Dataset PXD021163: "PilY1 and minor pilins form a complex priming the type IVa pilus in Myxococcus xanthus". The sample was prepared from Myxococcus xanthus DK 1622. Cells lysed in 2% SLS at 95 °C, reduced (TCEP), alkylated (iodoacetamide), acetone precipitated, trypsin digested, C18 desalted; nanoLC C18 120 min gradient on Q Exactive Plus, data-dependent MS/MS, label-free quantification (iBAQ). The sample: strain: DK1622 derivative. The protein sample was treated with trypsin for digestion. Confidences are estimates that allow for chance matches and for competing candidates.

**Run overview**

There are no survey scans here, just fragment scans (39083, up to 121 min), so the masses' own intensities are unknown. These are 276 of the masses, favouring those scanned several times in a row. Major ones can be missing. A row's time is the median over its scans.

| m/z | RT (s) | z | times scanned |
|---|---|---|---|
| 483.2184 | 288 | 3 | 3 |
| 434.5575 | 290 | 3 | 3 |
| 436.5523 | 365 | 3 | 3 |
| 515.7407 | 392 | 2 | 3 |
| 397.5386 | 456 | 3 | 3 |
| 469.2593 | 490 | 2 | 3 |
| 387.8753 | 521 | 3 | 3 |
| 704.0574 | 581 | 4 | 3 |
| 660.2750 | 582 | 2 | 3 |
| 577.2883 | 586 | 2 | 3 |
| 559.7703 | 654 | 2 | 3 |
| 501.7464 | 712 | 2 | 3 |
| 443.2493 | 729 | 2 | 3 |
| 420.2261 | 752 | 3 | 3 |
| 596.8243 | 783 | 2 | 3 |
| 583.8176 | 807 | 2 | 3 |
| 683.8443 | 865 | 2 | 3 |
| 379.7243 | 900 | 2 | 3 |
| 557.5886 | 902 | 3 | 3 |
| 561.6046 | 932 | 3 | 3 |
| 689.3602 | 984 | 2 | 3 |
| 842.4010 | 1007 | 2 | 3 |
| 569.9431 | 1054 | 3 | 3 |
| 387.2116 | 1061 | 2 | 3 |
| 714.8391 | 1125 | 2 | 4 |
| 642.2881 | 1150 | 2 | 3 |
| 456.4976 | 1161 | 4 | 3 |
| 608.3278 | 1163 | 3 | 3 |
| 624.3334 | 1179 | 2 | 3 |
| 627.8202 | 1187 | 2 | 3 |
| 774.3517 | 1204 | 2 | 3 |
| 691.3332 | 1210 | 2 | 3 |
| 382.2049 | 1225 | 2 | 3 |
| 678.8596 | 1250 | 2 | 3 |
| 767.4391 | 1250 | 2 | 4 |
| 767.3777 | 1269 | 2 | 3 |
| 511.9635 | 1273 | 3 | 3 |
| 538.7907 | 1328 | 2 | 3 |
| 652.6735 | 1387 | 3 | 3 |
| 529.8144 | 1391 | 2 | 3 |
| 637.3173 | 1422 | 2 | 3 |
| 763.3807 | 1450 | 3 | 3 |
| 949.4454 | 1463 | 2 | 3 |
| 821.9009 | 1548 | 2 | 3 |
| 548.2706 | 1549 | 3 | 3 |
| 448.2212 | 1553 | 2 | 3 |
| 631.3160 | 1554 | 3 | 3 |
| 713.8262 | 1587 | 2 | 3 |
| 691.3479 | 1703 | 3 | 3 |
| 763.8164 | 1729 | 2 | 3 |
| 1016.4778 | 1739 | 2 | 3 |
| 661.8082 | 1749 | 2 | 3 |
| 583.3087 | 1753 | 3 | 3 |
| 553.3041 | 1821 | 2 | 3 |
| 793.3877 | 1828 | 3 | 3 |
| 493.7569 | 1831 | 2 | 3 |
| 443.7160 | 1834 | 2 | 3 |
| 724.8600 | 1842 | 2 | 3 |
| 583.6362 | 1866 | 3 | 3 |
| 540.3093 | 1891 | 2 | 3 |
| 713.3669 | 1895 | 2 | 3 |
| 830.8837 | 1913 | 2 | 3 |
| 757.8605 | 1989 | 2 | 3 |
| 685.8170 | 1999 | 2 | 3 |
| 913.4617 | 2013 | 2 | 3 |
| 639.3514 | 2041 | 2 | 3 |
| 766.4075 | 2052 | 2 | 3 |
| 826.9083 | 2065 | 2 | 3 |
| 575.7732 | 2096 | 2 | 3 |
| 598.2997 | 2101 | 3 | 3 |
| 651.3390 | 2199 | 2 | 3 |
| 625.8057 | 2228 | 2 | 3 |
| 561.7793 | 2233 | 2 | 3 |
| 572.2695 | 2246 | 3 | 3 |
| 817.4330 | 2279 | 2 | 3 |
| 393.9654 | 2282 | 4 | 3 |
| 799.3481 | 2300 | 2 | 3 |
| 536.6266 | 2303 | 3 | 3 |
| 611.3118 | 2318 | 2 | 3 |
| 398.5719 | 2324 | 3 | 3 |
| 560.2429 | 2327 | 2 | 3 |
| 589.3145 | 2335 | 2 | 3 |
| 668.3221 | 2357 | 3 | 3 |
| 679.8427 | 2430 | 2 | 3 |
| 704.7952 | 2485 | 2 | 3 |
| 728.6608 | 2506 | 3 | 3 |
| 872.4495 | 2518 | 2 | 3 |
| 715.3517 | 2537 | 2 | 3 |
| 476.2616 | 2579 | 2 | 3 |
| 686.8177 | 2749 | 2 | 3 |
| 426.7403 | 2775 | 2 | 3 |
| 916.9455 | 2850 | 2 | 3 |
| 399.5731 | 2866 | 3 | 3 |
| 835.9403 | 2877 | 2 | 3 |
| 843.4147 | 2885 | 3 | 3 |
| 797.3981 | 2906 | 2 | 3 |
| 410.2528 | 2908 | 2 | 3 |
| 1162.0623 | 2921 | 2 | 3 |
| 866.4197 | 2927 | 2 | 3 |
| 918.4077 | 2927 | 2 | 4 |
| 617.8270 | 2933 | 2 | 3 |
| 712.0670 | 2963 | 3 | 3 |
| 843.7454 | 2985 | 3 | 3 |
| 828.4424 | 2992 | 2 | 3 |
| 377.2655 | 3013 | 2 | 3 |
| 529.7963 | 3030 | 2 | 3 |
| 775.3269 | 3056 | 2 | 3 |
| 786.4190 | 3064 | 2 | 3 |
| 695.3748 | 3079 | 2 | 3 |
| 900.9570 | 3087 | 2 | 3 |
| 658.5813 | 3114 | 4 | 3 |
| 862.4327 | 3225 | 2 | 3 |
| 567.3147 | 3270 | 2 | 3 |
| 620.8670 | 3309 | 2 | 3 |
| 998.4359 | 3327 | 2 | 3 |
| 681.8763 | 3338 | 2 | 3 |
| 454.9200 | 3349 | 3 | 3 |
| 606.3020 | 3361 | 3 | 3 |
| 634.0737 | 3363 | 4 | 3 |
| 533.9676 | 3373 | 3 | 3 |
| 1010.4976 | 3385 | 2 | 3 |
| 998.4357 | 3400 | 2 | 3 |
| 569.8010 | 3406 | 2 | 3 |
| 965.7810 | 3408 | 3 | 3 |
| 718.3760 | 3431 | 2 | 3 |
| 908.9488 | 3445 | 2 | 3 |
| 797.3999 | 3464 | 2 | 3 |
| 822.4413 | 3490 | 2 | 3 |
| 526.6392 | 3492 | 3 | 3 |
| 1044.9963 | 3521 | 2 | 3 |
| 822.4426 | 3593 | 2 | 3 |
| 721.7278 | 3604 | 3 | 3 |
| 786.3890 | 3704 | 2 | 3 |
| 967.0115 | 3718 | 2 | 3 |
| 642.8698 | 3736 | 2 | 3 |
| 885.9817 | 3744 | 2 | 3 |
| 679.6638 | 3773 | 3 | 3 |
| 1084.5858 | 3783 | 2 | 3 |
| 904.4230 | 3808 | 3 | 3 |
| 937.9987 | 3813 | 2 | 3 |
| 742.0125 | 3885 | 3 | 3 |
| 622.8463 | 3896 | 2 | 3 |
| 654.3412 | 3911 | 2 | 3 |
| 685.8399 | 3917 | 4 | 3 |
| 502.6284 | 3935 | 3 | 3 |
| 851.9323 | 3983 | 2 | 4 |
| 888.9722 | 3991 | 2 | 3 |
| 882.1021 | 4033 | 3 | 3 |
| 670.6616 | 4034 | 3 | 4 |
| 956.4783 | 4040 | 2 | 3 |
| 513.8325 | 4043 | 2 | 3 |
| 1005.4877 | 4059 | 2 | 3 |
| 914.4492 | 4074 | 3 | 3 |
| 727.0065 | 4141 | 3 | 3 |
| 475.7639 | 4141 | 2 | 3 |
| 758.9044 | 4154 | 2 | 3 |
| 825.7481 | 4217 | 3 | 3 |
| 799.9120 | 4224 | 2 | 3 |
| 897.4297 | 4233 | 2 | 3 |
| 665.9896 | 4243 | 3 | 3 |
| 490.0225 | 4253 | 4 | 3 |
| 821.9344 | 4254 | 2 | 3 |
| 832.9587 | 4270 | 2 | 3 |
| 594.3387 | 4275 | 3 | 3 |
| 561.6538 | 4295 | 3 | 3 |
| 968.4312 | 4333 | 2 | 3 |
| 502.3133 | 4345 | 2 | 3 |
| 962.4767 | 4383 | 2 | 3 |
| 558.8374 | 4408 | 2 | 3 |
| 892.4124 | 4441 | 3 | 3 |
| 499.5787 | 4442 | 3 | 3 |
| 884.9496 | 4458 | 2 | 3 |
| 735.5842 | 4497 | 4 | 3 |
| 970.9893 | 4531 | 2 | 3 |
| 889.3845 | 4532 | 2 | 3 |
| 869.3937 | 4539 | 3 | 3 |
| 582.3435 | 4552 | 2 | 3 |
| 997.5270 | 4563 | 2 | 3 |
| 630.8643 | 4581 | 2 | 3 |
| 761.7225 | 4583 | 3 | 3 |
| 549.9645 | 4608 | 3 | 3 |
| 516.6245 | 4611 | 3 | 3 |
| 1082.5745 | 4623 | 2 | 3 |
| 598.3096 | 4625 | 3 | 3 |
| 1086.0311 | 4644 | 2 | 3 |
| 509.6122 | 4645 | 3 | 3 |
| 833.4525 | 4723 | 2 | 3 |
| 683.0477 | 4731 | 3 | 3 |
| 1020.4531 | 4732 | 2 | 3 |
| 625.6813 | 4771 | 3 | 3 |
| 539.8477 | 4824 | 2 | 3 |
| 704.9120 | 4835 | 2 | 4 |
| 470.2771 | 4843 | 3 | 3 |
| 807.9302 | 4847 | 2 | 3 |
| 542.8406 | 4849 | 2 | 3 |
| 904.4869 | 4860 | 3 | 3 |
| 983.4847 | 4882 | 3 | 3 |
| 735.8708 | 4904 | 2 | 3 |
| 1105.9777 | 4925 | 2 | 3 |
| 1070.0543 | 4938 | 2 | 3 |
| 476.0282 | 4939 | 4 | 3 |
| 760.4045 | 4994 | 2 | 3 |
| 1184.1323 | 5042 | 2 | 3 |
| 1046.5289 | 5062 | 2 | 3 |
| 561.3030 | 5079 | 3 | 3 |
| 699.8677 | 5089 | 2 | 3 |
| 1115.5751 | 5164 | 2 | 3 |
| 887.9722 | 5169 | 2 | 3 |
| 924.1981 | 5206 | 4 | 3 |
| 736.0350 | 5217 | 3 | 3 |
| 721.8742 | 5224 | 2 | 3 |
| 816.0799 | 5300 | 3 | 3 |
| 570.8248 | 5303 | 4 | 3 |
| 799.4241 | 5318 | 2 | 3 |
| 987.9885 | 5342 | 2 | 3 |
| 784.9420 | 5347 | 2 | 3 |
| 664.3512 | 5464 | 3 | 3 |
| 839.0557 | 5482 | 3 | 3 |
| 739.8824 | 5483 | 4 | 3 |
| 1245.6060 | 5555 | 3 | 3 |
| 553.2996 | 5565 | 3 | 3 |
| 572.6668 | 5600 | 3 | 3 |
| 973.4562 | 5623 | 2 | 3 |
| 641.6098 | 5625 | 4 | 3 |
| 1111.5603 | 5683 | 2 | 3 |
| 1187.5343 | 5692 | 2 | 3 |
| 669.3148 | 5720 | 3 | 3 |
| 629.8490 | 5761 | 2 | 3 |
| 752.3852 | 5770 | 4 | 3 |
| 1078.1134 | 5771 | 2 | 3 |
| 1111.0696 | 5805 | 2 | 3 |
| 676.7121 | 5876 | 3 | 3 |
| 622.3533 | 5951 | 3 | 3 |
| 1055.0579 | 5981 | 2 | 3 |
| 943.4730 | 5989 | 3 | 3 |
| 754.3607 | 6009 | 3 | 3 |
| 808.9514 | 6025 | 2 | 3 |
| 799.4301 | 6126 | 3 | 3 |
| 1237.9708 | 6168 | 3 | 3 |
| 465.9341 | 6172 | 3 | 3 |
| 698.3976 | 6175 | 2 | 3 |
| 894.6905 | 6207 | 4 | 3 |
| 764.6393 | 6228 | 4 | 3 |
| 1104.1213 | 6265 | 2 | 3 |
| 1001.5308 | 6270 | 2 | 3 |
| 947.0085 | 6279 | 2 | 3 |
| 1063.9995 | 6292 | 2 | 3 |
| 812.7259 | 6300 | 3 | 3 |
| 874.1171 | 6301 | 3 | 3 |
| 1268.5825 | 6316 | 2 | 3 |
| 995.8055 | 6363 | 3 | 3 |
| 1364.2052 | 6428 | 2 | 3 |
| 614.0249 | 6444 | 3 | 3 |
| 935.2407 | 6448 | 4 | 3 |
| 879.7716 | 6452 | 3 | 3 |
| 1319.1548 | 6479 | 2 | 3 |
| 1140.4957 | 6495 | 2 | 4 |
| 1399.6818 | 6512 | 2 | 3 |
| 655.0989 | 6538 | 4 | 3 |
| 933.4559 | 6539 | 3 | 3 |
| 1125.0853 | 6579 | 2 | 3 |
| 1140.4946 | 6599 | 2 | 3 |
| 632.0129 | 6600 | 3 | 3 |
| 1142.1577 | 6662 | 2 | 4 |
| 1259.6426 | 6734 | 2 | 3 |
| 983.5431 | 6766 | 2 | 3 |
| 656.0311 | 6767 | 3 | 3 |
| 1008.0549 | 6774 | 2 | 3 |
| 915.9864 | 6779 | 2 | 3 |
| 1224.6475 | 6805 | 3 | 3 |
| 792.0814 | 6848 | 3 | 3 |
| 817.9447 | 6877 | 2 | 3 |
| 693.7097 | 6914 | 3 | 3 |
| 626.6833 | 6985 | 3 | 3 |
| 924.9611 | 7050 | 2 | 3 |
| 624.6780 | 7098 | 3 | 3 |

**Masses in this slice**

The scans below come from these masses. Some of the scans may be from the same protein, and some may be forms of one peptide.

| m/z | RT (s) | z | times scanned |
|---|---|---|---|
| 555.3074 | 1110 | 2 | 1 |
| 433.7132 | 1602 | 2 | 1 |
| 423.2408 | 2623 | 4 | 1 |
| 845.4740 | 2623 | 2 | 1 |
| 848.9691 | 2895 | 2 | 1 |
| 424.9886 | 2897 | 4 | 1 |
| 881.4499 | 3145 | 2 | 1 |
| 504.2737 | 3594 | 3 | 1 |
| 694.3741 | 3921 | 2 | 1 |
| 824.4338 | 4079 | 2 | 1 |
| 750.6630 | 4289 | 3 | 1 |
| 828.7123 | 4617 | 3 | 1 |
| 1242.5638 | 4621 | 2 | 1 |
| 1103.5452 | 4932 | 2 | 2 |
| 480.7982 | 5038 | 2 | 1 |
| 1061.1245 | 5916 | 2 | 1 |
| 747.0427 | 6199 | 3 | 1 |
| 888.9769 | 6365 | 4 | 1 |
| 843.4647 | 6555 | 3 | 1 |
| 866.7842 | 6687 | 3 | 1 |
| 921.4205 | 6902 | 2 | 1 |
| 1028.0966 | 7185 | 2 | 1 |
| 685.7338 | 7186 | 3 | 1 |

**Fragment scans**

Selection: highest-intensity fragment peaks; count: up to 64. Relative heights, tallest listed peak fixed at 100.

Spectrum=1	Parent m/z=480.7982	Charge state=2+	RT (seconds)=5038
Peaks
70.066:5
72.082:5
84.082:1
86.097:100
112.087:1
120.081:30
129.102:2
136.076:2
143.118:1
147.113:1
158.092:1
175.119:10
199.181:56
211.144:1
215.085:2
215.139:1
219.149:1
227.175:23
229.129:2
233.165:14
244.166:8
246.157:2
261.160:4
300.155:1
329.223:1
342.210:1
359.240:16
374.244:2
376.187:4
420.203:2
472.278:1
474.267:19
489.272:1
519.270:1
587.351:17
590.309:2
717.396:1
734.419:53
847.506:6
Matched peaks: {"175.119": "y1 +R", "246.157": "y2 +A", "359.240": "y3 +L", "474.267": "y4 +D", "587.351": "y5 +I", "734.419": "y6 +F", "847.506": "y7 +L", "227.175": "b2 +LL", "374.244": "b3 +F", "158.092": "y1-17", "229.129": "y2-17", "342.210": "y3-17", "717.396": "y6-17", "199.181": "a2", "233.165": "internal LF-28", "261.160": "internal LF", "300.155": "internal DLA", "376.187": "internal FID", "489.272": "internal LFID", "86.097": "imm L/I", "112.087": "imm R-17", "120.081": "imm F"}
Candidates, best first:
  LLFIDLAR (0.99)
Source protein: Phosphoribosylformylglycinamidine synthase (purL, Q1D9V4)

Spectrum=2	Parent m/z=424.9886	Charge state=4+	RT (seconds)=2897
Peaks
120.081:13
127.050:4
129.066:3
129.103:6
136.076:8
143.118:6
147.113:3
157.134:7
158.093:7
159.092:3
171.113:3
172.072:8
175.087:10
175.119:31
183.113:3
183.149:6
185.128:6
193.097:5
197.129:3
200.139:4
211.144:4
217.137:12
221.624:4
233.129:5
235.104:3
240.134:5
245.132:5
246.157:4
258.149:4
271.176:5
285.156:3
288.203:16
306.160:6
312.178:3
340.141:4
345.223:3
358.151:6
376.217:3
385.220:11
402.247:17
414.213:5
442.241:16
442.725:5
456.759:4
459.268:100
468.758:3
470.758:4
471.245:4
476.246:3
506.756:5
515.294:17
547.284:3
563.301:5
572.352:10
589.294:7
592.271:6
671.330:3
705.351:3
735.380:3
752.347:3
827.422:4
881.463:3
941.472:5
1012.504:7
Matched peaks: {"175.119": "y1 +R", "288.203": "y2 +I", "402.247": "y3 +N", "459.268": "y4 +G", "572.352": "y5 +L", "358.151": "b3 +GYH", "827.422": "b7", "414.213": "b7^2", "470.758": "b8^2 +I", "563.301": "b11^2 +AGG", "158.093": "y1-17", "271.176": "y2-17", "385.220": "y3-17", "442.241": "y4-17", "221.624": "y4-17^2", "340.141": "b3-18", "193.097": "a2", "129.066": "internal AG", "143.118": "internal GL-28", "157.134": "internal IA-28", "171.113": "internal GL", "172.072": "internal GN", "183.149": "internal PI-28", "185.128": "internal IA", "211.144": "internal PI", "217.137": "internal IM-28", "245.132": "internal IM", "285.156": "internal LGN", "136.076": "imm Y"}
Candidates, best first:
  GYHKPIMIAGGLGNIR (0.99)
Source protein: Phosphoribosylformylglycinamidine synthase (purL, Q1D9V4)

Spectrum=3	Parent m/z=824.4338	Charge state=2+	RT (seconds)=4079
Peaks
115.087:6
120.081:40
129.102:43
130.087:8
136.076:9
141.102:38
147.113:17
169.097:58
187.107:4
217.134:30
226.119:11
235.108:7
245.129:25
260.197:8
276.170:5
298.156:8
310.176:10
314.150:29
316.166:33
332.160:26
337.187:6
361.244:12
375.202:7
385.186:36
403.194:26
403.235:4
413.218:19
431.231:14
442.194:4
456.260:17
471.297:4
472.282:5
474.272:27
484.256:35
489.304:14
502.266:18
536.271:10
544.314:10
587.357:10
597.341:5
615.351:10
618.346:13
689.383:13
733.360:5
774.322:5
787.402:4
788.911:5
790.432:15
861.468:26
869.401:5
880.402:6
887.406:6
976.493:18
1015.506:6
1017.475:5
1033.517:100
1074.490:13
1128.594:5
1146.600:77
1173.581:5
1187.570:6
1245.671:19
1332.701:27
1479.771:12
Matched peaks: {"147.113": "y1 +K", "260.197": "y2 +L", "361.244": "y3 +T", "489.304": "y4 +Q", "618.346": "y5 +E", "689.383": "y6 +A", "790.432": "y7 +T", "861.468": "y8 +A", "976.493": "y9 +D", "1033.517": "y10 +G", "1146.600": "y11 +L", "1245.671": "y12 +V", "1332.701": "y13 +S", "1479.771": "y14 +F", "788.911": "y15^2 +P", "169.097": "b2 +AP", "316.166": "b3 +F", "403.194": "b4 +S", "502.266": "b5 +V", "615.351": "b6 +L", "787.402": "b8 +GD", "129.102": "y1-18", "130.087": "y1-17", "471.297": "y4-18", "1015.506": "y10-18", "1128.594": "y11-18", "298.156": "b3-18", "385.186": "b4-18", "484.256": "b5-18", "597.341": "b6-18", "141.102": "a2", "375.202": "a4", "474.272": "a5", "587.357": "a6", "187.107": "internal SV", "217.134": "internal PF-28", "235.108": "internal FS", "245.129": "internal PF", "314.150": "internal PFS-18", "332.160": "internal PFS", "431.231": "internal PFSV", "544.314": "internal PFSVL", "120.081": "imm F"}
Candidates, best first:
  APFSVLGDATAEQTLK (0.99)
Source protein: Phosphoribosylformylglycinamidine synthase (purL, Q1D9V4)
Likely interfering peptide: KFPQTDIDEVILGHTNEPEYK (3+, m/z 825.08): b2 276.170, y2 310.176, y4 536.271, y7 880.402, y9 1074.490, b10 1173.581, y10 1187.570

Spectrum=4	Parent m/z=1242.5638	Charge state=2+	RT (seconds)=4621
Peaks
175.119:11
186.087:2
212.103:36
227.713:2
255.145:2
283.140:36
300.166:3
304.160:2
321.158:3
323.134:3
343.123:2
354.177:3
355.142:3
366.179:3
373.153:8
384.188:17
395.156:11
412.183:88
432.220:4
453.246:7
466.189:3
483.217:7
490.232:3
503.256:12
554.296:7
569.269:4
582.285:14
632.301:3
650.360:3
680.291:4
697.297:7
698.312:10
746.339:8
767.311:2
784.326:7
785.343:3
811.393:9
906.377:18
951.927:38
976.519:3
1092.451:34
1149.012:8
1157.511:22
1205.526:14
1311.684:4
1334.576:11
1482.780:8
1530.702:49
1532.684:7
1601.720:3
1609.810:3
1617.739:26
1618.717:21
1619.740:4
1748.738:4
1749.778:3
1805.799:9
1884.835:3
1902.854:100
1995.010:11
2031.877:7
Matched peaks: {"175.119": "y1 +R", "304.160": "y2 +E", "432.220": "y3 +Q", "503.256": "y4 +A", "632.301": "y5 +E", "746.339": "y6 +N", "906.377": "y7 +C(cam)", "1092.451": "y8 +W", "1205.526": "y9 +I", "1334.576": "y10 +E", "1530.702": "y12 +PV", "1617.739": "y13 +S", "1805.799": "y15 +GM", "1902.854": "y16 +P", "951.927": "y16^2", "2031.877": "y17 +E", "1157.511": "y20^2 +PNA", "453.246": "b5", "582.285": "b6 +E", "1884.835": "y16-18", "1149.012": "y20-17^2", "554.296": "a6", "186.087": "internal NA", "212.103": "internal PN", "283.140": "internal PNA", "373.153": "internal PGMS", "412.183": "internal PNAE"}
Candidates, best first:
  AVPNAEPGMSPVEIWC(cam)NEAQER (0.99)
Source protein: Phosphoribosylformylglycinamidine synthase (purL, Q1D9V4)

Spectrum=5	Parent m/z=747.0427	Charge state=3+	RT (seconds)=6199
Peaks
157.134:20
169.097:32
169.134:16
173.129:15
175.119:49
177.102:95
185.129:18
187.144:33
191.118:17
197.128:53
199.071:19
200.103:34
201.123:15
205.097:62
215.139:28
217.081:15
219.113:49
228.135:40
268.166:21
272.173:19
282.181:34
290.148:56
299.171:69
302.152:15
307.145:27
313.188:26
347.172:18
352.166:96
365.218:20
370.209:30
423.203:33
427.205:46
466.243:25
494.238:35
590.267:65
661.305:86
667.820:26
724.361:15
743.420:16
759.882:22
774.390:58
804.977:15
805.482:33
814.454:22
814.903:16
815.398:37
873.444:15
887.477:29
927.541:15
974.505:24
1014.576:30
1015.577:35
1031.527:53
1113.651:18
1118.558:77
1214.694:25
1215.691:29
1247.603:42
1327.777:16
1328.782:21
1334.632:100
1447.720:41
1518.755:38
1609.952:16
Matched peaks: {"175.119": "y1 +R", "290.148": "y2 +D", "427.205": "y3 +H", "590.267": "y4 +Y", "661.305": "y5 +A", "774.390": "y6 +L", "887.477": "y7 +L", "974.505": "y8 +S", "1031.527": "y9 +G", "1118.558": "y10 +S", "1247.603": "y11 +E", "1334.632": "y12 +S", "667.820": "y12^2", "1447.720": "y13 +L", "724.361": "y13^2", "1518.755": "y14 +A", "759.882": "y14^2", "873.444": "y16^2 +VQ", "205.097": "b2 +GF", "352.166": "b3 +F", "423.203": "b4 +A", "494.238": "b5 +A", "814.903": "y15-18^2", "815.398": "y15-17^2", "177.102": "a2", "466.243": "a5", "157.134": "internal AL-28", "173.129": "internal LS-28", "185.129": "internal AL", "191.118": "internal FA-28", "199.071": "internal SE-18", "200.103": "internal QA", "201.123": "internal LS", "217.081": "internal SE", "219.113": "internal FA", "228.135": "internal VQ", "299.171": "internal AVQ", "313.188": "internal QAL", "370.209": "internal AAVQ"}
Candidates, best first:
  GFFAAVQALSESGSLLAYHDR (0.99)
Source protein: Phosphoribosylformylglycinamidine synthase (purL, Q1D9V4)
Likely interfering peptide: LTANTQPAILTVSLAAHAVFAK (3+, m/z 746.43): b2 215.139, y3 365.218, y7 743.420, y8 814.454, y9 927.541, y10 1014.576, y12 1214.694, y13 1327.777

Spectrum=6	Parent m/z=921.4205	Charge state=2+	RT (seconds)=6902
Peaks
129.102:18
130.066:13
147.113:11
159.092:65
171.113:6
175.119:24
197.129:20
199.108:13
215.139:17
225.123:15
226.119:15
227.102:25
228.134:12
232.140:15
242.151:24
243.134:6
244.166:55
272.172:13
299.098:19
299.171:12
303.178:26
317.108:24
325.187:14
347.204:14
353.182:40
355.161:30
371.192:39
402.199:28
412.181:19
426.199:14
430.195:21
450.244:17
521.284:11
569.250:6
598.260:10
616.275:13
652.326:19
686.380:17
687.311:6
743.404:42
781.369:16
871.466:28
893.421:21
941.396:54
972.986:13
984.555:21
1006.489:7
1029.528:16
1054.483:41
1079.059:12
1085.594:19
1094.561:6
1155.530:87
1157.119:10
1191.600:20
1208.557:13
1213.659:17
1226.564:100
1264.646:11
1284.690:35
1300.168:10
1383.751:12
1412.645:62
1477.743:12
Matched peaks: {"175.119": "y1 +R", "232.140": "y2 +G", "303.178": "y3 +A", "450.244": "y4 +F", "521.284": "y5 +A", "652.326": "y6 +M", "781.369": "y7 +E", "941.396": "y8 +C(cam)", "1054.483": "y9 +L", "1155.530": "y10 +T", "1226.564": "y11 +A", "1412.645": "y12 +W", "317.108": "b4", "430.195": "b5 +L", "616.275": "b6 +W", "687.311": "b7 +A", "1208.557": "y11-18", "299.098": "b4-18", "412.181": "b5-18", "598.260": "b6-18", "402.199": "a5", "171.113": "internal GL", "197.129": "internal TL-18", "215.139": "internal TL", "228.134": "internal GGL", "159.092": "imm W"}
Candidates, best first:
  SDGGLWATLC(cam)EMAFAGR (0.99)
Source protein: Phosphoribosylformylglycinamidine synthase (purL, Q1D9V4)

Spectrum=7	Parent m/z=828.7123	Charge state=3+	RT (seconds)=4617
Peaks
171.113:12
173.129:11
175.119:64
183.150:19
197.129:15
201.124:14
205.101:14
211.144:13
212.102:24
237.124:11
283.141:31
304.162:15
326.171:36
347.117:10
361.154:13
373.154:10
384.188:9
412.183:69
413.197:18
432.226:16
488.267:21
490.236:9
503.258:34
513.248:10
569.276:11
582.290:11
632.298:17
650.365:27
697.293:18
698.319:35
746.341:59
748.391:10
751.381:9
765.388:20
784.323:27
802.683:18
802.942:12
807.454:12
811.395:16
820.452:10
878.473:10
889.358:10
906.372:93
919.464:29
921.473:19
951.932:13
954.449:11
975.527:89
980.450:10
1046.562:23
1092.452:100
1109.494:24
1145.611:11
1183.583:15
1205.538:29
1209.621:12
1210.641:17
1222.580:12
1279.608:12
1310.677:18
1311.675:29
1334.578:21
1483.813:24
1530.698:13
Same neutral mass as scan 4, in a different charge state and at about the same time. Shared peaks include scan 4's y5, y6, y7, y8, y9, y10, y12 and y16^2.
Matched peaks: {"175.119": "y1 +R", "304.162": "y2 +E", "432.226": "y3 +Q", "503.258": "y4 +A", "632.298": "y5 +E", "746.341": "y6 +N", "906.372": "y7 +C(cam)", "1092.452": "y8 +W", "1205.538": "y9 +I", "1334.578": "y10 +E", "1530.698": "y12 +PV", "951.932": "y16^2", "171.113": "b2 +AV", "582.290": "b6", "954.449": "b10", "1279.608": "b13 +PVE", "889.358": "y7-17", "283.141": "internal PNA", "326.171": "internal PVE", "373.154": "internal PGMS", "412.183": "internal PNAE", "569.276": "internal PGMSPV"}
Candidates, best first:
  AVPNAEPGMSPVEIWC(cam)NEAQER (0.99)
Source protein: Phosphoribosylformylglycinamidine synthase (purL, Q1D9V4)
Likely interfering peptide: TMKEPTWQAVTYAPIDYQAIR (3+, m/z 828.09): b4 490.236, y5 650.365, y6 765.388, y7 878.473, y8 975.527, y9 1046.562, y10 1209.621, y11 1310.677

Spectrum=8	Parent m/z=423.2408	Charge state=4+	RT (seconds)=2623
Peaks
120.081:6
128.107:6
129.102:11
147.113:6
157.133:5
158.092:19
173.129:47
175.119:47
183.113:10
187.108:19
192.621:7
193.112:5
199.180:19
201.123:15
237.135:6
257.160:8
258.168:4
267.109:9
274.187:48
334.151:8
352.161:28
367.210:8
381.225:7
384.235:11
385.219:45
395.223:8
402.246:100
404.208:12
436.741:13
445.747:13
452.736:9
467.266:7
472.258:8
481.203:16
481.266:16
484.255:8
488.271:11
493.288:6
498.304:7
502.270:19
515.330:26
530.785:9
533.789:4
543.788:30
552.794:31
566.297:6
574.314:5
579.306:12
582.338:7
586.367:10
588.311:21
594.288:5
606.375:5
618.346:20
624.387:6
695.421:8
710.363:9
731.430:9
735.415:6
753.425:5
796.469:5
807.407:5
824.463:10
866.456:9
Matched peaks: {"175.119": "y1 +R", "274.187": "y2 +V", "402.246": "y3 +Q", "515.330": "y4 +L", "258.168": "y4^2", "586.367": "y5 +A", "352.161": "b3 +DVH", "481.203": "b4 +E", "594.288": "b5 +L", "807.407": "b7 +GR", "404.208": "b7^2", "452.736": "b8^2 +P", "502.270": "b9^2 +V", "552.794": "b10^2 +T", "588.311": "b11^2 +A", "158.092": "y1-17", "257.160": "y2-17", "384.235": "y3-18", "385.219": "y3-17", "193.112": "y3-17^2", "498.304": "y4-17", "334.151": "b3-18", "543.788": "b10-18^2", "579.306": "b11-18^2", "187.108": "a2", "566.297": "a5", "173.129": "internal VT-28", "183.113": "internal VT-18", "201.123": "internal VT", "237.135": "internal VH", "267.109": "internal HE"}
Candidates, best first:
  DVHELGRPVTALQVR (0.99)
Source protein: Phosphoribosylformylglycinamidine synthase (purL, Q1D9V4)

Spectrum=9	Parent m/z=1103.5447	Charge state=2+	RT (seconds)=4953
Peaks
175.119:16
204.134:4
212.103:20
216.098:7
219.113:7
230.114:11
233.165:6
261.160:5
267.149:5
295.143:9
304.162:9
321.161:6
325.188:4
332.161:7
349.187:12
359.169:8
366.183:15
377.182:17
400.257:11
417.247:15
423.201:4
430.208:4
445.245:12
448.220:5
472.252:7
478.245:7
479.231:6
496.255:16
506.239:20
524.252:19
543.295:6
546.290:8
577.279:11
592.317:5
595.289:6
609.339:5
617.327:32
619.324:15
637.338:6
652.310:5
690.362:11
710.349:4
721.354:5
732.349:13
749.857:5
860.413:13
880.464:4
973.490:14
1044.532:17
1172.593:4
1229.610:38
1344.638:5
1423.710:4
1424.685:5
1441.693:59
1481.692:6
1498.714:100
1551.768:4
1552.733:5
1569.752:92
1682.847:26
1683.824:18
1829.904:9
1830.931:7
Matched peaks: {"175.119": "y1 +R", "304.162": "y2 +E", "417.247": "y3 +L", "546.290": "y4 +E", "617.327": "y5 +A", "732.349": "y6 +D", "860.413": "y7 +Q", "973.490": "y8 +L", "1044.532": "y9 +A", "1172.593": "y10 +Q", "1229.610": "y11 +G", "1344.638": "y12 +D", "1441.693": "y13 +P", "721.354": "y13^2", "1498.714": "y14 +G", "749.857": "y14^2", "1569.752": "y15 +A", "1682.847": "y16 +I", "1829.904": "y17 +F", "230.114": "b3 +GTA", "377.182": "b4 +F", "524.252": "b5 +F", "637.338": "b6 +I", "1481.692": "y14-17", "1552.733": "y15-17", "212.103": "b3-18", "359.169": "b4-18", "506.239": "b5-18", "619.324": "b6-18", "690.362": "b7-18", "349.187": "a4", "496.255": "a5", "609.339": "a6", "219.113": "internal AF", "233.165": "internal FI-28", "261.160": "internal FI", "267.149": "internal FF-28", "295.143": "internal FF", "366.183": "internal AFF"}
Candidates, best first:
  GTAFFIAGPDGQALQDAELER (0.99)
Source protein: Phosphoribosylformylglycinamidine synthase (purL, Q1D9V4)

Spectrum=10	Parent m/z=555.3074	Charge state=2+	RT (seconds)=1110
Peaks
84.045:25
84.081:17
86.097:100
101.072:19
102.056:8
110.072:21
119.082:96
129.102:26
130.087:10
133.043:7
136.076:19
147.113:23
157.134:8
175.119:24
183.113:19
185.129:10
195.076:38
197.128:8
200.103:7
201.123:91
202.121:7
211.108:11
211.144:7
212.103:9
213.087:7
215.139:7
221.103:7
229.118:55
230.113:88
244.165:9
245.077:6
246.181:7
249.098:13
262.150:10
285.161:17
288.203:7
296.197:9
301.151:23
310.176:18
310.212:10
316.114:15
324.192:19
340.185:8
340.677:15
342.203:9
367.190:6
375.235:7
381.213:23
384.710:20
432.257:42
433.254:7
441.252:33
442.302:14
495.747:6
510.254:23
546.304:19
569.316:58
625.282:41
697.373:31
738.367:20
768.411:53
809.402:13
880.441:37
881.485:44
Matched peaks: {"175.119": "y1 +R", "262.150": "y2 +S", "375.235": "y3 +L", "432.257": "y4 +G", "569.316": "y5 +H", "285.161": "y5^2", "697.373": "y6 +Q", "768.411": "y7 +A", "384.710": "y7^2", "441.252": "y8^2 +L", "229.118": "b2 +EV", "342.203": "b3 +L", "340.185": "y6-18^2", "340.677": "y6-17^2", "211.108": "b2-18", "324.192": "b3-18", "102.056": "a1", "201.123": "a2", "546.304": "p-18^2", "157.134": "internal LA-28", "185.129": "internal LA", "200.103": "internal AQ", "84.045": "imm E-18", "86.097": "imm L/I", "101.072": "imm Q", "110.072": "imm H"}
Candidates, best first:
  EVLAQHGLSR (0.99)
Source protein: Phosphoribosylformylglycinamidine synthase (purL, Q1D9V4)

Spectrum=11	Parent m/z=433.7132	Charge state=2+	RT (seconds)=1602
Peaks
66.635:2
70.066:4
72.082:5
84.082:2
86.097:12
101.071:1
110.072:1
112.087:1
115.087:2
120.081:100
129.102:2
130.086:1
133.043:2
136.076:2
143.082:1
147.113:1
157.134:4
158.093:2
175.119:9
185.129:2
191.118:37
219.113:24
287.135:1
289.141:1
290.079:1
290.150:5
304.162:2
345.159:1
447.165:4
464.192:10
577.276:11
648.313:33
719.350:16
Matched peaks: {"175.119": "y1 +R", "304.162": "y2 +E", "464.192": "y3 +C(cam)", "577.276": "y4 +L", "289.141": "y4^2", "648.313": "y5 +A", "719.350": "y6 +A", "219.113": "b2 +FA", "290.150": "b3 +A", "158.093": "y1-17", "287.135": "y2-17", "447.165": "y3-17", "191.118": "a2", "115.087": "internal AA-28", "143.082": "internal AA", "157.134": "internal AL-28", "185.129": "internal AL", "290.079": "internal C(cam)E", "345.159": "internal ALC(cam)", "86.097": "imm L/I", "112.087": "imm R-17", "120.081": "imm F", "133.043": "imm C(cam)"}
Candidates, best first:
  FAALC(cam)ER (0.99)
Source protein: Phosphoribosylformylglycinamidine synthase (purL, Q1D9V4)

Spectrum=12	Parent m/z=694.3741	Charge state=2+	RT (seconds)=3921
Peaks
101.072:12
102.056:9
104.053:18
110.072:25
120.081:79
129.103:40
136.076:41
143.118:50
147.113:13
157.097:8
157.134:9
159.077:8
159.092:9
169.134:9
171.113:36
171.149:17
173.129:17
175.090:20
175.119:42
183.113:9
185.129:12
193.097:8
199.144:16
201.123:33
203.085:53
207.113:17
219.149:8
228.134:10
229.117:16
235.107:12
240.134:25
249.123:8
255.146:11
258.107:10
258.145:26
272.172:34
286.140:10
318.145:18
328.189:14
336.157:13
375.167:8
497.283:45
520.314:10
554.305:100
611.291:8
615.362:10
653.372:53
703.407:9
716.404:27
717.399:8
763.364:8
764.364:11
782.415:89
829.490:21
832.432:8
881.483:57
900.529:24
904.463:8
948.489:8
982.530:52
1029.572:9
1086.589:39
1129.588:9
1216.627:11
Matched peaks: {"175.119": "y1 +R", "615.362": "y6", "716.404": "y7 +T", "829.490": "y8 +L", "900.529": "y9 +A", "1029.572": "y10 +E", "1086.589": "y11 +G", "203.085": "b2 +MA", "175.090": "a2", "102.056": "imm E", "104.053": "imm M"}
Candidates, best first:
  MAVGEALTNIAAAR (0.99)
Source protein: Phosphoribosylformylglycinamidine synthase (purL, Q1D9V4)
Likely interfering peptide: GLSFTVEVGPGAPR (2+, m/z 693.87): b2 171.113, b3 258.145, y2 272.172, y5 497.283, y6 554.305, y7 653.372, y8 782.415, y9 881.483, y10 982.530, y12 1216.627

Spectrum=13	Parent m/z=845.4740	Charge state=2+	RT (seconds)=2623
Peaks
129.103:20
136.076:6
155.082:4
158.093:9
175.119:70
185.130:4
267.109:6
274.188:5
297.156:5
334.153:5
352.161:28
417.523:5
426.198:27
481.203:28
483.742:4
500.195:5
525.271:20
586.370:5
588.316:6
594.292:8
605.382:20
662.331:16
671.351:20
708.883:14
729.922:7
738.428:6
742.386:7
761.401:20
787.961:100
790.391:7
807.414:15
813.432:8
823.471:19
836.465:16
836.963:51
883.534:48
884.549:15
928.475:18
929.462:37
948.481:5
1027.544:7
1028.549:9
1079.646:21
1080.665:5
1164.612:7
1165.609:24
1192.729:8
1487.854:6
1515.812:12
The same neutral mass as scan 8, at another charge and at about the same time. Shared peaks include that scan's b3, b4, b5, b7, b11^2, y1, y2 and y5.
Matched peaks: {"175.119": "y1 +R", "274.188": "y2 +V", "586.370": "y5 +ALQ", "883.534": "y8 +PVT", "605.382": "y11^2 +LGR", "738.428": "y13^2 +HE", "787.961": "y14^2 +V", "352.161": "b3 +DVH", "481.203": "b4 +E", "594.292": "b5 +L", "807.414": "b7 +GR", "588.316": "b11^2", "708.883": "b13^2 +LQ", "1515.812": "b14 +V", "158.093": "y1-17", "1079.646": "y10-17", "1192.729": "y11-17", "729.922": "y13-17^2", "334.153": "b3-18", "790.391": "b7-17", "836.465": "p-18^2", "836.963": "p-17^2", "185.130": "internal AL", "267.109": "internal HE"}
Candidates, best first:
  DVHELGRPVTALQVR (0.99)
Source protein: Phosphoribosylformylglycinamidine synthase (purL, Q1D9V4)

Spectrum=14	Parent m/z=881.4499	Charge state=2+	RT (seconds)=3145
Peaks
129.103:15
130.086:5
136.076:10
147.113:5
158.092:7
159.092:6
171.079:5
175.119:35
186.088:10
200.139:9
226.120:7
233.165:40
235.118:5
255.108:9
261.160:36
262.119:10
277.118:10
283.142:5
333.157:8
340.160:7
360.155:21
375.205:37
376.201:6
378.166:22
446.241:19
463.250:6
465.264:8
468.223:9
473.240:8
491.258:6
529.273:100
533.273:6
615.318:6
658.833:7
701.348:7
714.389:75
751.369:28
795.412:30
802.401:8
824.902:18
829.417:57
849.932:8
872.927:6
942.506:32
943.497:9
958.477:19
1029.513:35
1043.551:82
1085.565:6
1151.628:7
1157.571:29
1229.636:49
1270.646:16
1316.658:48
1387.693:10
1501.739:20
Matched peaks: {"175.119": "y1 +R", "529.273": "y4 +PQE", "714.389": "y6 +GK", "829.417": "y7 +D", "942.506": "y8 +I", "1043.551": "y9 +T", "1229.636": "y10 +W", "615.318": "y10^2", "1316.658": "y11 +S", "658.833": "y11^2", "1387.693": "y12 +A", "1501.739": "y13 +N", "751.369": "y13^2", "824.902": "y14^2 +F", "261.160": "b2 +IF", "375.205": "b3 +N", "446.241": "b4 +A", "533.273": "b5 +S", "158.092": "y1-17", "701.348": "b6-18", "233.165": "a2", "872.927": "p-17^2", "186.088": "internal NA", "226.120": "internal PQ", "262.119": "internal FN", "333.157": "internal FNA", "159.092": "imm W"}
Candidates, best first:
  IFNASWTIDGKPQER (0.99)
Source protein: Phosphoribosylformylglycinamidine synthase (purL, Q1D9V4)

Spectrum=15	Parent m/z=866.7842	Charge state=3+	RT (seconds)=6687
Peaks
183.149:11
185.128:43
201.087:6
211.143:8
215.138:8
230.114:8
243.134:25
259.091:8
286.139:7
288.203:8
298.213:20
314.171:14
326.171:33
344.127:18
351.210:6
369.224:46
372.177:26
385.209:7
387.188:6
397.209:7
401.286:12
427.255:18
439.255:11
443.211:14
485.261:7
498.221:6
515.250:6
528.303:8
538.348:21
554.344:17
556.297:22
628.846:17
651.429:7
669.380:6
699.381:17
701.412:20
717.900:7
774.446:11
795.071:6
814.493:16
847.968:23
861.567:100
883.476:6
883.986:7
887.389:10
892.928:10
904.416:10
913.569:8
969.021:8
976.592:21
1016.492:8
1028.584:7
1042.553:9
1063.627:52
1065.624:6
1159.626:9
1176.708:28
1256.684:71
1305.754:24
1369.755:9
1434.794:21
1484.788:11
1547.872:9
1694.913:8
Matched peaks: {"369.224": "y3 +PPR", "554.344": "y5 +GK", "701.412": "y6 +F", "351.210": "y6^2", "814.493": "y7 +L", "913.569": "y8 +V", "1028.584": "y9 +D", "1159.626": "y10 +M", "1256.684": "y11 +P", "628.846": "y11^2", "1369.755": "y12 +L", "1484.788": "y13 +D", "1694.913": "y15 +PI", "847.968": "y15^2", "883.476": "y16^2 +A", "969.021": "y18^2 +GN", "1042.553": "y19^2 +F", "286.139": "b3 +LGD", "387.188": "b4 +T", "515.250": "b5 +Q", "904.416": "b9", "498.221": "b5-17", "887.389": "b9-17", "326.171": "internal PID", "344.127": "internal PMD", "397.209": "internal APID", "439.255": "internal PIDL"}
Candidates, best first:
  LGDTQFGNAPIDLPMDVLFGKPPR (0.99)
Source protein: Phosphoribosylformylglycinamidine synthase (purL, Q1D9V4)

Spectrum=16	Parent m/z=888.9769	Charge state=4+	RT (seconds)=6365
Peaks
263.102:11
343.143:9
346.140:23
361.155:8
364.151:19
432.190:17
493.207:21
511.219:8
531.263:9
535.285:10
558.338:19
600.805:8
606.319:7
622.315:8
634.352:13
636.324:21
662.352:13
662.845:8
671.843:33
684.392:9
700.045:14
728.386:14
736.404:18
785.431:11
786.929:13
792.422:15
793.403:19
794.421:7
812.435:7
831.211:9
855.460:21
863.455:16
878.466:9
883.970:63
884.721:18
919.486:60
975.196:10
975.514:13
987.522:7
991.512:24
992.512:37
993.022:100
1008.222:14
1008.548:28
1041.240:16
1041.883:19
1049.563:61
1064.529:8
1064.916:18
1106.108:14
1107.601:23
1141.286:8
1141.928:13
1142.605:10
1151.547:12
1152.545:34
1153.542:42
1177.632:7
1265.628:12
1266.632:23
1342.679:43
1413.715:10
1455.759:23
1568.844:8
Matched peaks: {"558.338": "y6", "736.404": "y14^2", "786.929": "y15^2 +T", "855.460": "y16^2 +H", "883.970": "y17^2 +G", "919.486": "y18^2 +A", "993.022": "y19^2 +F", "662.352": "y19^3", "1049.563": "y20^2 +L", "700.045": "y20^3", "1106.108": "y21^2 +I", "975.196": "y28^3", "1008.222": "y29^3 +V", "1041.240": "y30^3 +V", "1064.916": "y31^3 +A", "1107.601": "y32^3 +Q", "1141.286": "y33^3 +T", "361.155": "b3 +MTQ", "432.190": "b4 +A", "531.263": "b5 +V", "600.805": "b11^2", "636.324": "b12^2 +A", "1342.679": "b13 +A", "671.843": "b13^2", "1455.759": "b14 +I", "728.386": "b14^2", "1568.844": "b15 +L", "343.143": "b3-18", "662.845": "b13-18^2", "884.721": "p-17^4", "1008.548": "y29^3 iso1"}
Candidates, best first:
  MTQAVVGRLEDAAILFAGHTPRPFTTVDVLGGGR (0.99)
Source protein: Phosphoribosylformylglycinamidine synthase (purL, Q1D9V4)
Likely interfering peptide: DFTFIC(cam)PTEIAEFGK (2+, m/z 887.92): b2 263.102, b3 364.151, b4 511.219, y9 991.512, y10 1151.547

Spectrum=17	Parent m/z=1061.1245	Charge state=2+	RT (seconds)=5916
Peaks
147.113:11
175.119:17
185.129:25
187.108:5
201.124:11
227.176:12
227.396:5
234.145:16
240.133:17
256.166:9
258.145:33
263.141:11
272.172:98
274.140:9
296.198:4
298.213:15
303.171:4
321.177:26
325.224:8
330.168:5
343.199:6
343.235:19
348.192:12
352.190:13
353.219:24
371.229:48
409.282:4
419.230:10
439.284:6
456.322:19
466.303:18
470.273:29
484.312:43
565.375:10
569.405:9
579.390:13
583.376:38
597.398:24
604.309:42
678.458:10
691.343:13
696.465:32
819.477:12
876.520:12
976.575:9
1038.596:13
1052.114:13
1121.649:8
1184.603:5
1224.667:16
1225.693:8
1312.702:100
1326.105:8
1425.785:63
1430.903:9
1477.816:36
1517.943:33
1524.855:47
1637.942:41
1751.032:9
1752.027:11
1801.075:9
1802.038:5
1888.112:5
Matched peaks: {"147.113": "y1 +K", "234.145": "y2 +S", "321.177": "y3 +S", "604.309": "y5 +PW", "691.343": "y6 +S", "1312.702": "y12", "1425.785": "y13 +L", "1524.855": "y14 +V", "1637.942": "y15 +L", "819.477": "y15^2", "1751.032": "y16 +L", "258.145": "b3 +IGS", "371.229": "b4 +L", "484.312": "b5 +L", "597.398": "b6 +L", "696.465": "b7 +V", "1430.903": "b14", "1517.943": "b15 +S", "1801.075": "b17 +PW", "1888.112": "b18 +S", "240.133": "b3-18", "353.219": "b4-18", "466.303": "b5-18", "579.390": "b6-18", "678.458": "b7-18", "343.235": "a4", "456.322": "a5", "569.405": "a6", "1052.114": "p-18^2", "201.124": "internal SL", "227.176": "internal LL", "1752.027": "y16 iso1"}
Candidates, best first:
  IGSLLLVLPRPGTISPWSSK (0.99)
Source protein: Phosphoribosylformylglycinamidine synthase (purL, Q1D9V4)

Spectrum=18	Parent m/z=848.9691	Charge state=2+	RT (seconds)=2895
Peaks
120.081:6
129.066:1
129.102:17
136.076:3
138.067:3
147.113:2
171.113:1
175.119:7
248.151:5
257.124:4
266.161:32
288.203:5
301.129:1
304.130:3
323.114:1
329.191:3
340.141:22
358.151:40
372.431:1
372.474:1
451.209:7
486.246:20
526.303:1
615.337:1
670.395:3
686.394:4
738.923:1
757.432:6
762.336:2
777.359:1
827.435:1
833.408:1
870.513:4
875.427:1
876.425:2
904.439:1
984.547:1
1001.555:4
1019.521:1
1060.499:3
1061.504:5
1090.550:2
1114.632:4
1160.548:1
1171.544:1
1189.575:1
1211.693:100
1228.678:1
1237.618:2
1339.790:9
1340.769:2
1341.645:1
The same neutral mass as scan 2, at another charge and at about the same time. Shared peaks include scan 2's b3, y1 and y2.
Matched peaks: {"175.119": "y1 +R", "288.203": "y2 +I", "686.394": "y7", "757.432": "y8 +A", "870.513": "y9 +I", "1001.555": "y10 +M", "1114.632": "y11 +I", "1211.693": "y12 +P", "1339.790": "y13 +K", "670.395": "y13^2", "738.923": "y14^2 +H", "358.151": "b3 +GYH", "486.246": "b4 +K", "340.141": "b3-18", "129.066": "internal AG", "171.113": "internal GL", "266.161": "internal HK", "301.129": "internal YH", "526.303": "internal PIMIA", "136.076": "imm Y"}
Candidates, best first:
  GYHKPIMIAGGLGNIR (0.99)
Source protein: Phosphoribosylformylglycinamidine synthase (purL, Q1D9V4)
Likely interfering peptide: SSFANQGQIC(cam)LC(cam)GPR (2+, m/z 847.89): y3 329.191, y6 762.336, y7 875.427, y9 1060.499

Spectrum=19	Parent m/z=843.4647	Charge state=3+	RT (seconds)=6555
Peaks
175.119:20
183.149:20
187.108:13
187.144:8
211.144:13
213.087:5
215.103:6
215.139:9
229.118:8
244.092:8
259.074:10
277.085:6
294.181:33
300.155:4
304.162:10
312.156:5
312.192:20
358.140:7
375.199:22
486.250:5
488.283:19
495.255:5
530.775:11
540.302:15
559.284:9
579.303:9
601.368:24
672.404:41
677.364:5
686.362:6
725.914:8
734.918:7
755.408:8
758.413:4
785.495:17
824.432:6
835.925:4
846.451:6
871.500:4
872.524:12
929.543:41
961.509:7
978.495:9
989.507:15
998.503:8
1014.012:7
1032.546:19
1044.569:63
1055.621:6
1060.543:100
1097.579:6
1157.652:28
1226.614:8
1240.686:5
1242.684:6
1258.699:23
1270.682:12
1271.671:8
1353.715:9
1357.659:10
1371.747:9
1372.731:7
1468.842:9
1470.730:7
Matched peaks: {"175.119": "y1 +R", "304.162": "y2 +E", "375.199": "y3 +A", "488.283": "y4 +L", "601.368": "y5 +L", "672.404": "y6 +A", "785.495": "y7 +L", "872.524": "y8 +S", "929.543": "y9 +G", "1044.569": "y10 +D", "1157.652": "y11 +L", "1258.699": "y12 +T", "1468.842": "y14 +PL", "734.918": "y14^2", "215.103": "b2 +DV", "559.284": "b5 +TSR", "755.408": "b7 +PV", "989.507": "b9 +SF", "495.255": "b9^2", "1060.543": "b10 +A", "530.775": "b10^2", "579.303": "b11^2 +P", "1270.682": "b12 +L", "686.362": "b13^2 +T", "1240.686": "y12-18", "725.914": "y14-18^2", "824.432": "b8-18", "486.250": "b9-18^2", "1353.715": "b13-18", "677.364": "b13-18^2", "187.108": "a2", "961.509": "a9", "1032.546": "a10", "1242.684": "a12", "183.149": "internal PL-28", "187.144": "internal LT-28", "211.144": "internal PL", "215.139": "internal LT", "229.118": "internal LD", "294.181": "internal PLT-18", "312.192": "internal PLT", "540.302": "internal PLTLD"}
Candidates, best first:
  DVTSRPVSFAPLTLDGSLALLAER (0.99)
Source protein: Phosphoribosylformylglycinamidine synthase (purL, Q1D9V4)
Likely interfering peptide: EM(ox)VEAGVETVIMEVSSHALAQER (3+, m/z 844.41): b2 277.085, y9 998.503, y11 1226.614, y12 1357.659, y13 1470.730

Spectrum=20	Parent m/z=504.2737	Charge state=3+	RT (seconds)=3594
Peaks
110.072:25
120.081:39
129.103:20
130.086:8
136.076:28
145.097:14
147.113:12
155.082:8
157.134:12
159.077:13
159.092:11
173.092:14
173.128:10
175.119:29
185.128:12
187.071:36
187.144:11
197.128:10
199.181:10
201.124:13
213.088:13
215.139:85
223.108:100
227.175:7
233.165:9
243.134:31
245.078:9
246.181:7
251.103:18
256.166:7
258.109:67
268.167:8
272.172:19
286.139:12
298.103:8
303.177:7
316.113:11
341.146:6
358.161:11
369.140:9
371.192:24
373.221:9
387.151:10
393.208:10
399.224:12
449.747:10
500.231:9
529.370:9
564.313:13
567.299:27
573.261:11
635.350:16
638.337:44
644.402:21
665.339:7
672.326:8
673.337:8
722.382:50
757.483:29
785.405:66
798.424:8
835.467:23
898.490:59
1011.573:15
Matched peaks: {"175.119": "y1 +R", "272.172": "y2 +P", "373.221": "y3 +T", "567.299": "y5 +GH", "638.337": "y6 +A", "785.405": "y7 +F", "393.208": "y7^2", "898.490": "y8 +L", "449.747": "y8^2", "1011.573": "y9 +I", "243.134": "b2 +LE", "358.161": "b3 +D", "500.231": "b5 +AA", "215.139": "a2", "256.166": "internal AAI", "258.109": "internal DAA", "298.103": "internal EDA-18", "316.113": "internal EDA", "371.192": "internal DAAI", "387.151": "internal EDAA", "110.072": "imm H", "120.081": "imm F"}
Candidates, best first:
  LEDAAILFAGHTPR (0.99)
Source protein: Phosphoribosylformylglycinamidine synthase (purL, Q1D9V4)

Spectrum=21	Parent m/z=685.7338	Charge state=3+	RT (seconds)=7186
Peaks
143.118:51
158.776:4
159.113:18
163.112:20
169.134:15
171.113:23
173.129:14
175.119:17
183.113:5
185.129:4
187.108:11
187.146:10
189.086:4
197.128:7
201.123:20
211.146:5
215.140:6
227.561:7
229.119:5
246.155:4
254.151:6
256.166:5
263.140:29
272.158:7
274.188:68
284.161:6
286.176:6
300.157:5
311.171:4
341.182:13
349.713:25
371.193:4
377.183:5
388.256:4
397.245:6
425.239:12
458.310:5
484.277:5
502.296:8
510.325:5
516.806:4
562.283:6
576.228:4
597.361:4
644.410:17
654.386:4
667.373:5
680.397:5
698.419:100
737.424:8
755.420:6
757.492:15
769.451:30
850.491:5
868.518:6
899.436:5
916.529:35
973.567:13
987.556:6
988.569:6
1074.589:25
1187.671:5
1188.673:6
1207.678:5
Matched peaks: {"175.119": "y1 +R", "274.188": "y2 +V", "502.296": "y4 +LD", "698.419": "y6 +PV", "349.713": "y6^2", "769.451": "y7 +A", "916.529": "y8 +F", "987.556": "y9 +A", "1074.589": "y10 +S", "1187.671": "y11 +I", "171.113": "b2 +AV", "272.158": "b3 +T", "755.420": "b8", "868.518": "b9 +I", "680.397": "y6-18", "254.151": "b3-18", "341.182": "b4-18", "737.424": "b8-18", "850.491": "b9-18", "143.118": "a2", "159.113": "internal VS-28", "169.134": "internal PV-28", "173.129": "internal VT-28", "183.113": "internal VT-18", "187.108": "internal VS", "189.086": "internal TS", "197.128": "internal PV", "201.123": "internal VT", "229.119": "internal LD", "284.161": "internal SPV", "371.193": "internal SPVS", "377.183": "internal SAFA", "397.245": "internal PVSL", "425.239": "internal PVLD", "510.325": "internal PVSLI", "1188.673": "y11 iso1"}
Candidates, best first:
  AVTSPVSLIISAFAPVLDVR (0.99)
Source protein: Phosphoribosylformylglycinamidine synthase (purL, Q1D9V4)

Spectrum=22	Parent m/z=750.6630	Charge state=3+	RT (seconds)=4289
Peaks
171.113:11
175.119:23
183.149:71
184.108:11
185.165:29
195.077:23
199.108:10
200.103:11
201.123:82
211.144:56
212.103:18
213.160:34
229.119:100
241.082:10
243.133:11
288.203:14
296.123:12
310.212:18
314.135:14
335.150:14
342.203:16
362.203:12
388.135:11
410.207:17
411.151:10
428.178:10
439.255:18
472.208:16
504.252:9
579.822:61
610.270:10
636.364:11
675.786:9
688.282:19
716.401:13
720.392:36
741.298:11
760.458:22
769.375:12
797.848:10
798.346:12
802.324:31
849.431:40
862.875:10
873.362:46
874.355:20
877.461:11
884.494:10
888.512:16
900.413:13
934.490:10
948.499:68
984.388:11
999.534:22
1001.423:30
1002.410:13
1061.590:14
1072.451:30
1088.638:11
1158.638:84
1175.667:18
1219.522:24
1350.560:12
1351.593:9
Matched peaks: {"175.119": "y1 +R", "335.150": "y2 +C(cam)", "472.208": "y3 +H", "688.282": "y5 +SE", "802.324": "y6 +N", "873.362": "y7 +A", "1001.423": "y8 +Q", "1072.451": "y9 +A", "1219.522": "y10 +F", "610.270": "y10^2", "1350.560": "y11 +M", "675.786": "y11^2", "741.298": "y12^2 +M", "797.848": "y13^2 +L", "212.103": "b2 +NP", "428.178": "b4 +TD", "769.375": "b7 +VEL", "900.413": "b8 +M", "984.388": "y8-17", "195.077": "b2-17", "296.123": "b3-17", "411.151": "b4-17", "184.108": "a2", "314.135": "internal PTD", "798.346": "y13^2 iso1"}
Candidates, best first:
  NPTDVELMMFAQANSEHC(cam)R (0.99)
Source protein: Phosphoribosylformylglycinamidine synthase (purL, Q1D9V4)
Likely interfering peptide: DILPIVEGSTINTK (2+, m/z 750.42): b2 229.119, b3 342.203, y3 362.203, b4 439.255, y7 720.392, y8 849.431, y9 948.499, y10 1061.590, y11 1158.638

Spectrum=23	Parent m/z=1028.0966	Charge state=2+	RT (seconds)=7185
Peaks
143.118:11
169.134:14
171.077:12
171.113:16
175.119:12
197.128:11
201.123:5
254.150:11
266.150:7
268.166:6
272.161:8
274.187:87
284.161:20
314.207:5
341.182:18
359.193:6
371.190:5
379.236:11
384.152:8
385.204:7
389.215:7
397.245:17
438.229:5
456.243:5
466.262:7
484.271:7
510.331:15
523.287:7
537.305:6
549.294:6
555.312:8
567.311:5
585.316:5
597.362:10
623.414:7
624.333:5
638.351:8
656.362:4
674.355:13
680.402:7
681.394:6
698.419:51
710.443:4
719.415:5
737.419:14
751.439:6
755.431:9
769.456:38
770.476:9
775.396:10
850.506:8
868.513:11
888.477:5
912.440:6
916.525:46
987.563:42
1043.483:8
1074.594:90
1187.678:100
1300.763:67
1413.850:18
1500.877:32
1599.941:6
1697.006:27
Same neutral mass as scan 21, at another charge and at about the same time. Recurring here: scan 21's y1, y2, y6, y7, y8, y9, y10 and y11.
Matched peaks: {"175.119": "y1 +R", "274.187": "y2 +V", "389.215": "y3 +D", "698.419": "y6 +PVL", "769.456": "y7 +A", "916.525": "y8 +F", "987.563": "y9 +A", "1074.594": "y10 +S", "1187.678": "y11 +I", "1300.763": "y12 +I", "1413.850": "y13 +L", "1500.877": "y14 +S", "1599.941": "y15 +V", "1697.006": "y16 +P", "171.113": "b2 +AV", "272.161": "b3 +T", "359.193": "b4 +S", "456.243": "b5 +P", "555.312": "b6 +V", "755.431": "b8 +SL", "868.513": "b9 +I", "681.394": "y6-17", "751.439": "y7-18", "254.150": "b3-18", "341.182": "b4-18", "537.305": "b6-18", "624.333": "b7-18", "737.419": "b8-18", "850.506": "b9-18", "143.118": "a2", "169.134": "internal PV-28", "197.128": "internal PV", "201.123": "internal VT", "266.150": "internal SPV-18", "268.166": "internal APV", "284.161": "internal SPV", "314.207": "internal SLI", "371.190": "internal SPVS", "397.245": "internal PVSL", "510.331": "internal PVSLI", "623.414": "internal PVSLII"}
Candidates, best first:
  AVTSPVSLIISAFAPVLDVR (0.99)
Source protein: Phosphoribosylformylglycinamidine synthase (purL, Q1D9V4)

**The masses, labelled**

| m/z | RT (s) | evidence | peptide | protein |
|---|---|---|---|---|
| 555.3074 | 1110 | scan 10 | EVLAQHGLSR | purL |
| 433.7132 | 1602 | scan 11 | FAALC(cam)ER | purL |
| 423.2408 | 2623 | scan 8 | DVHELGRPVTALQVR | purL |
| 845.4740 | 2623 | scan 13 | DVHELGRPVTALQVR | purL |
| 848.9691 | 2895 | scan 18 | GYHKPIMIAGGLGNIR | purL |
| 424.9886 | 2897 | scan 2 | GYHKPIMIAGGLGNIR | purL |
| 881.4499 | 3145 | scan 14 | IFNASWTIDGKPQER | purL |
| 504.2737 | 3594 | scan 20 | LEDAAILFAGHTPR | purL |
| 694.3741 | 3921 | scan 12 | MAVGEALTNIAAAR | purL |
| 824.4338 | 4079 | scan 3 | APFSVLGDATAEQTLK | purL |
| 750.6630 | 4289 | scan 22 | NPTDVELMMFAQANSEHC(cam)R | purL |
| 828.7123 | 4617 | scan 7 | AVPNAEPGMSPVEIWC(cam)NEAQER | purL |
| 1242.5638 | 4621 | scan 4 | AVPNAEPGMSPVEIWC(cam)NEAQER | purL |
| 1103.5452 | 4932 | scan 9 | GTAFFIAGPDGQALQDAELER | purL |
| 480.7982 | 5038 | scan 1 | LLFIDLAR | purL |
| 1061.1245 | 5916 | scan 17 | IGSLLLVLPRPGTISPWSSK | purL |
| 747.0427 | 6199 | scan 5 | GFFAAVQALSESGSLLAYHDR | purL |
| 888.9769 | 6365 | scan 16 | MTQAVVGRLEDAAILFAGHTPRPFTTVDVLGGGR | purL |
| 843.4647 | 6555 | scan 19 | DVTSRPVSFAPLTLDGSLALLAER | purL |
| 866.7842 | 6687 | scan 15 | LGDTQFGNAPIDLPMDVLFGKPPR | purL |
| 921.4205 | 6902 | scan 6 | SDGGLWATLC(cam)EMAFAGR | purL |
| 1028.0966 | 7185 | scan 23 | AVTSPVSLIISAFAPVLDVR | purL |
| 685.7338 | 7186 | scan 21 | AVTSPVSLIISAFAPVLDVR | purL |

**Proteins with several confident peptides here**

- Scans 1, 2, 3, 4, 5, 6, 7, 8, 9, 10, 11, 12, 13, 14, 15, 16, 17, 18, 19, 20, 21, 22 and 23: 19 peptides of Phosphoribosylformylglycinamidine synthase (purL, Q1D9V4). These scans cover residues 70-89, 109-129, 138-171, 203-221, 224-238, 409-424, 532-553, 566-572, 575-614, 618-641, 716-729, 795-814, 830-837, 869-906 and 945-969 of its 1299 residues.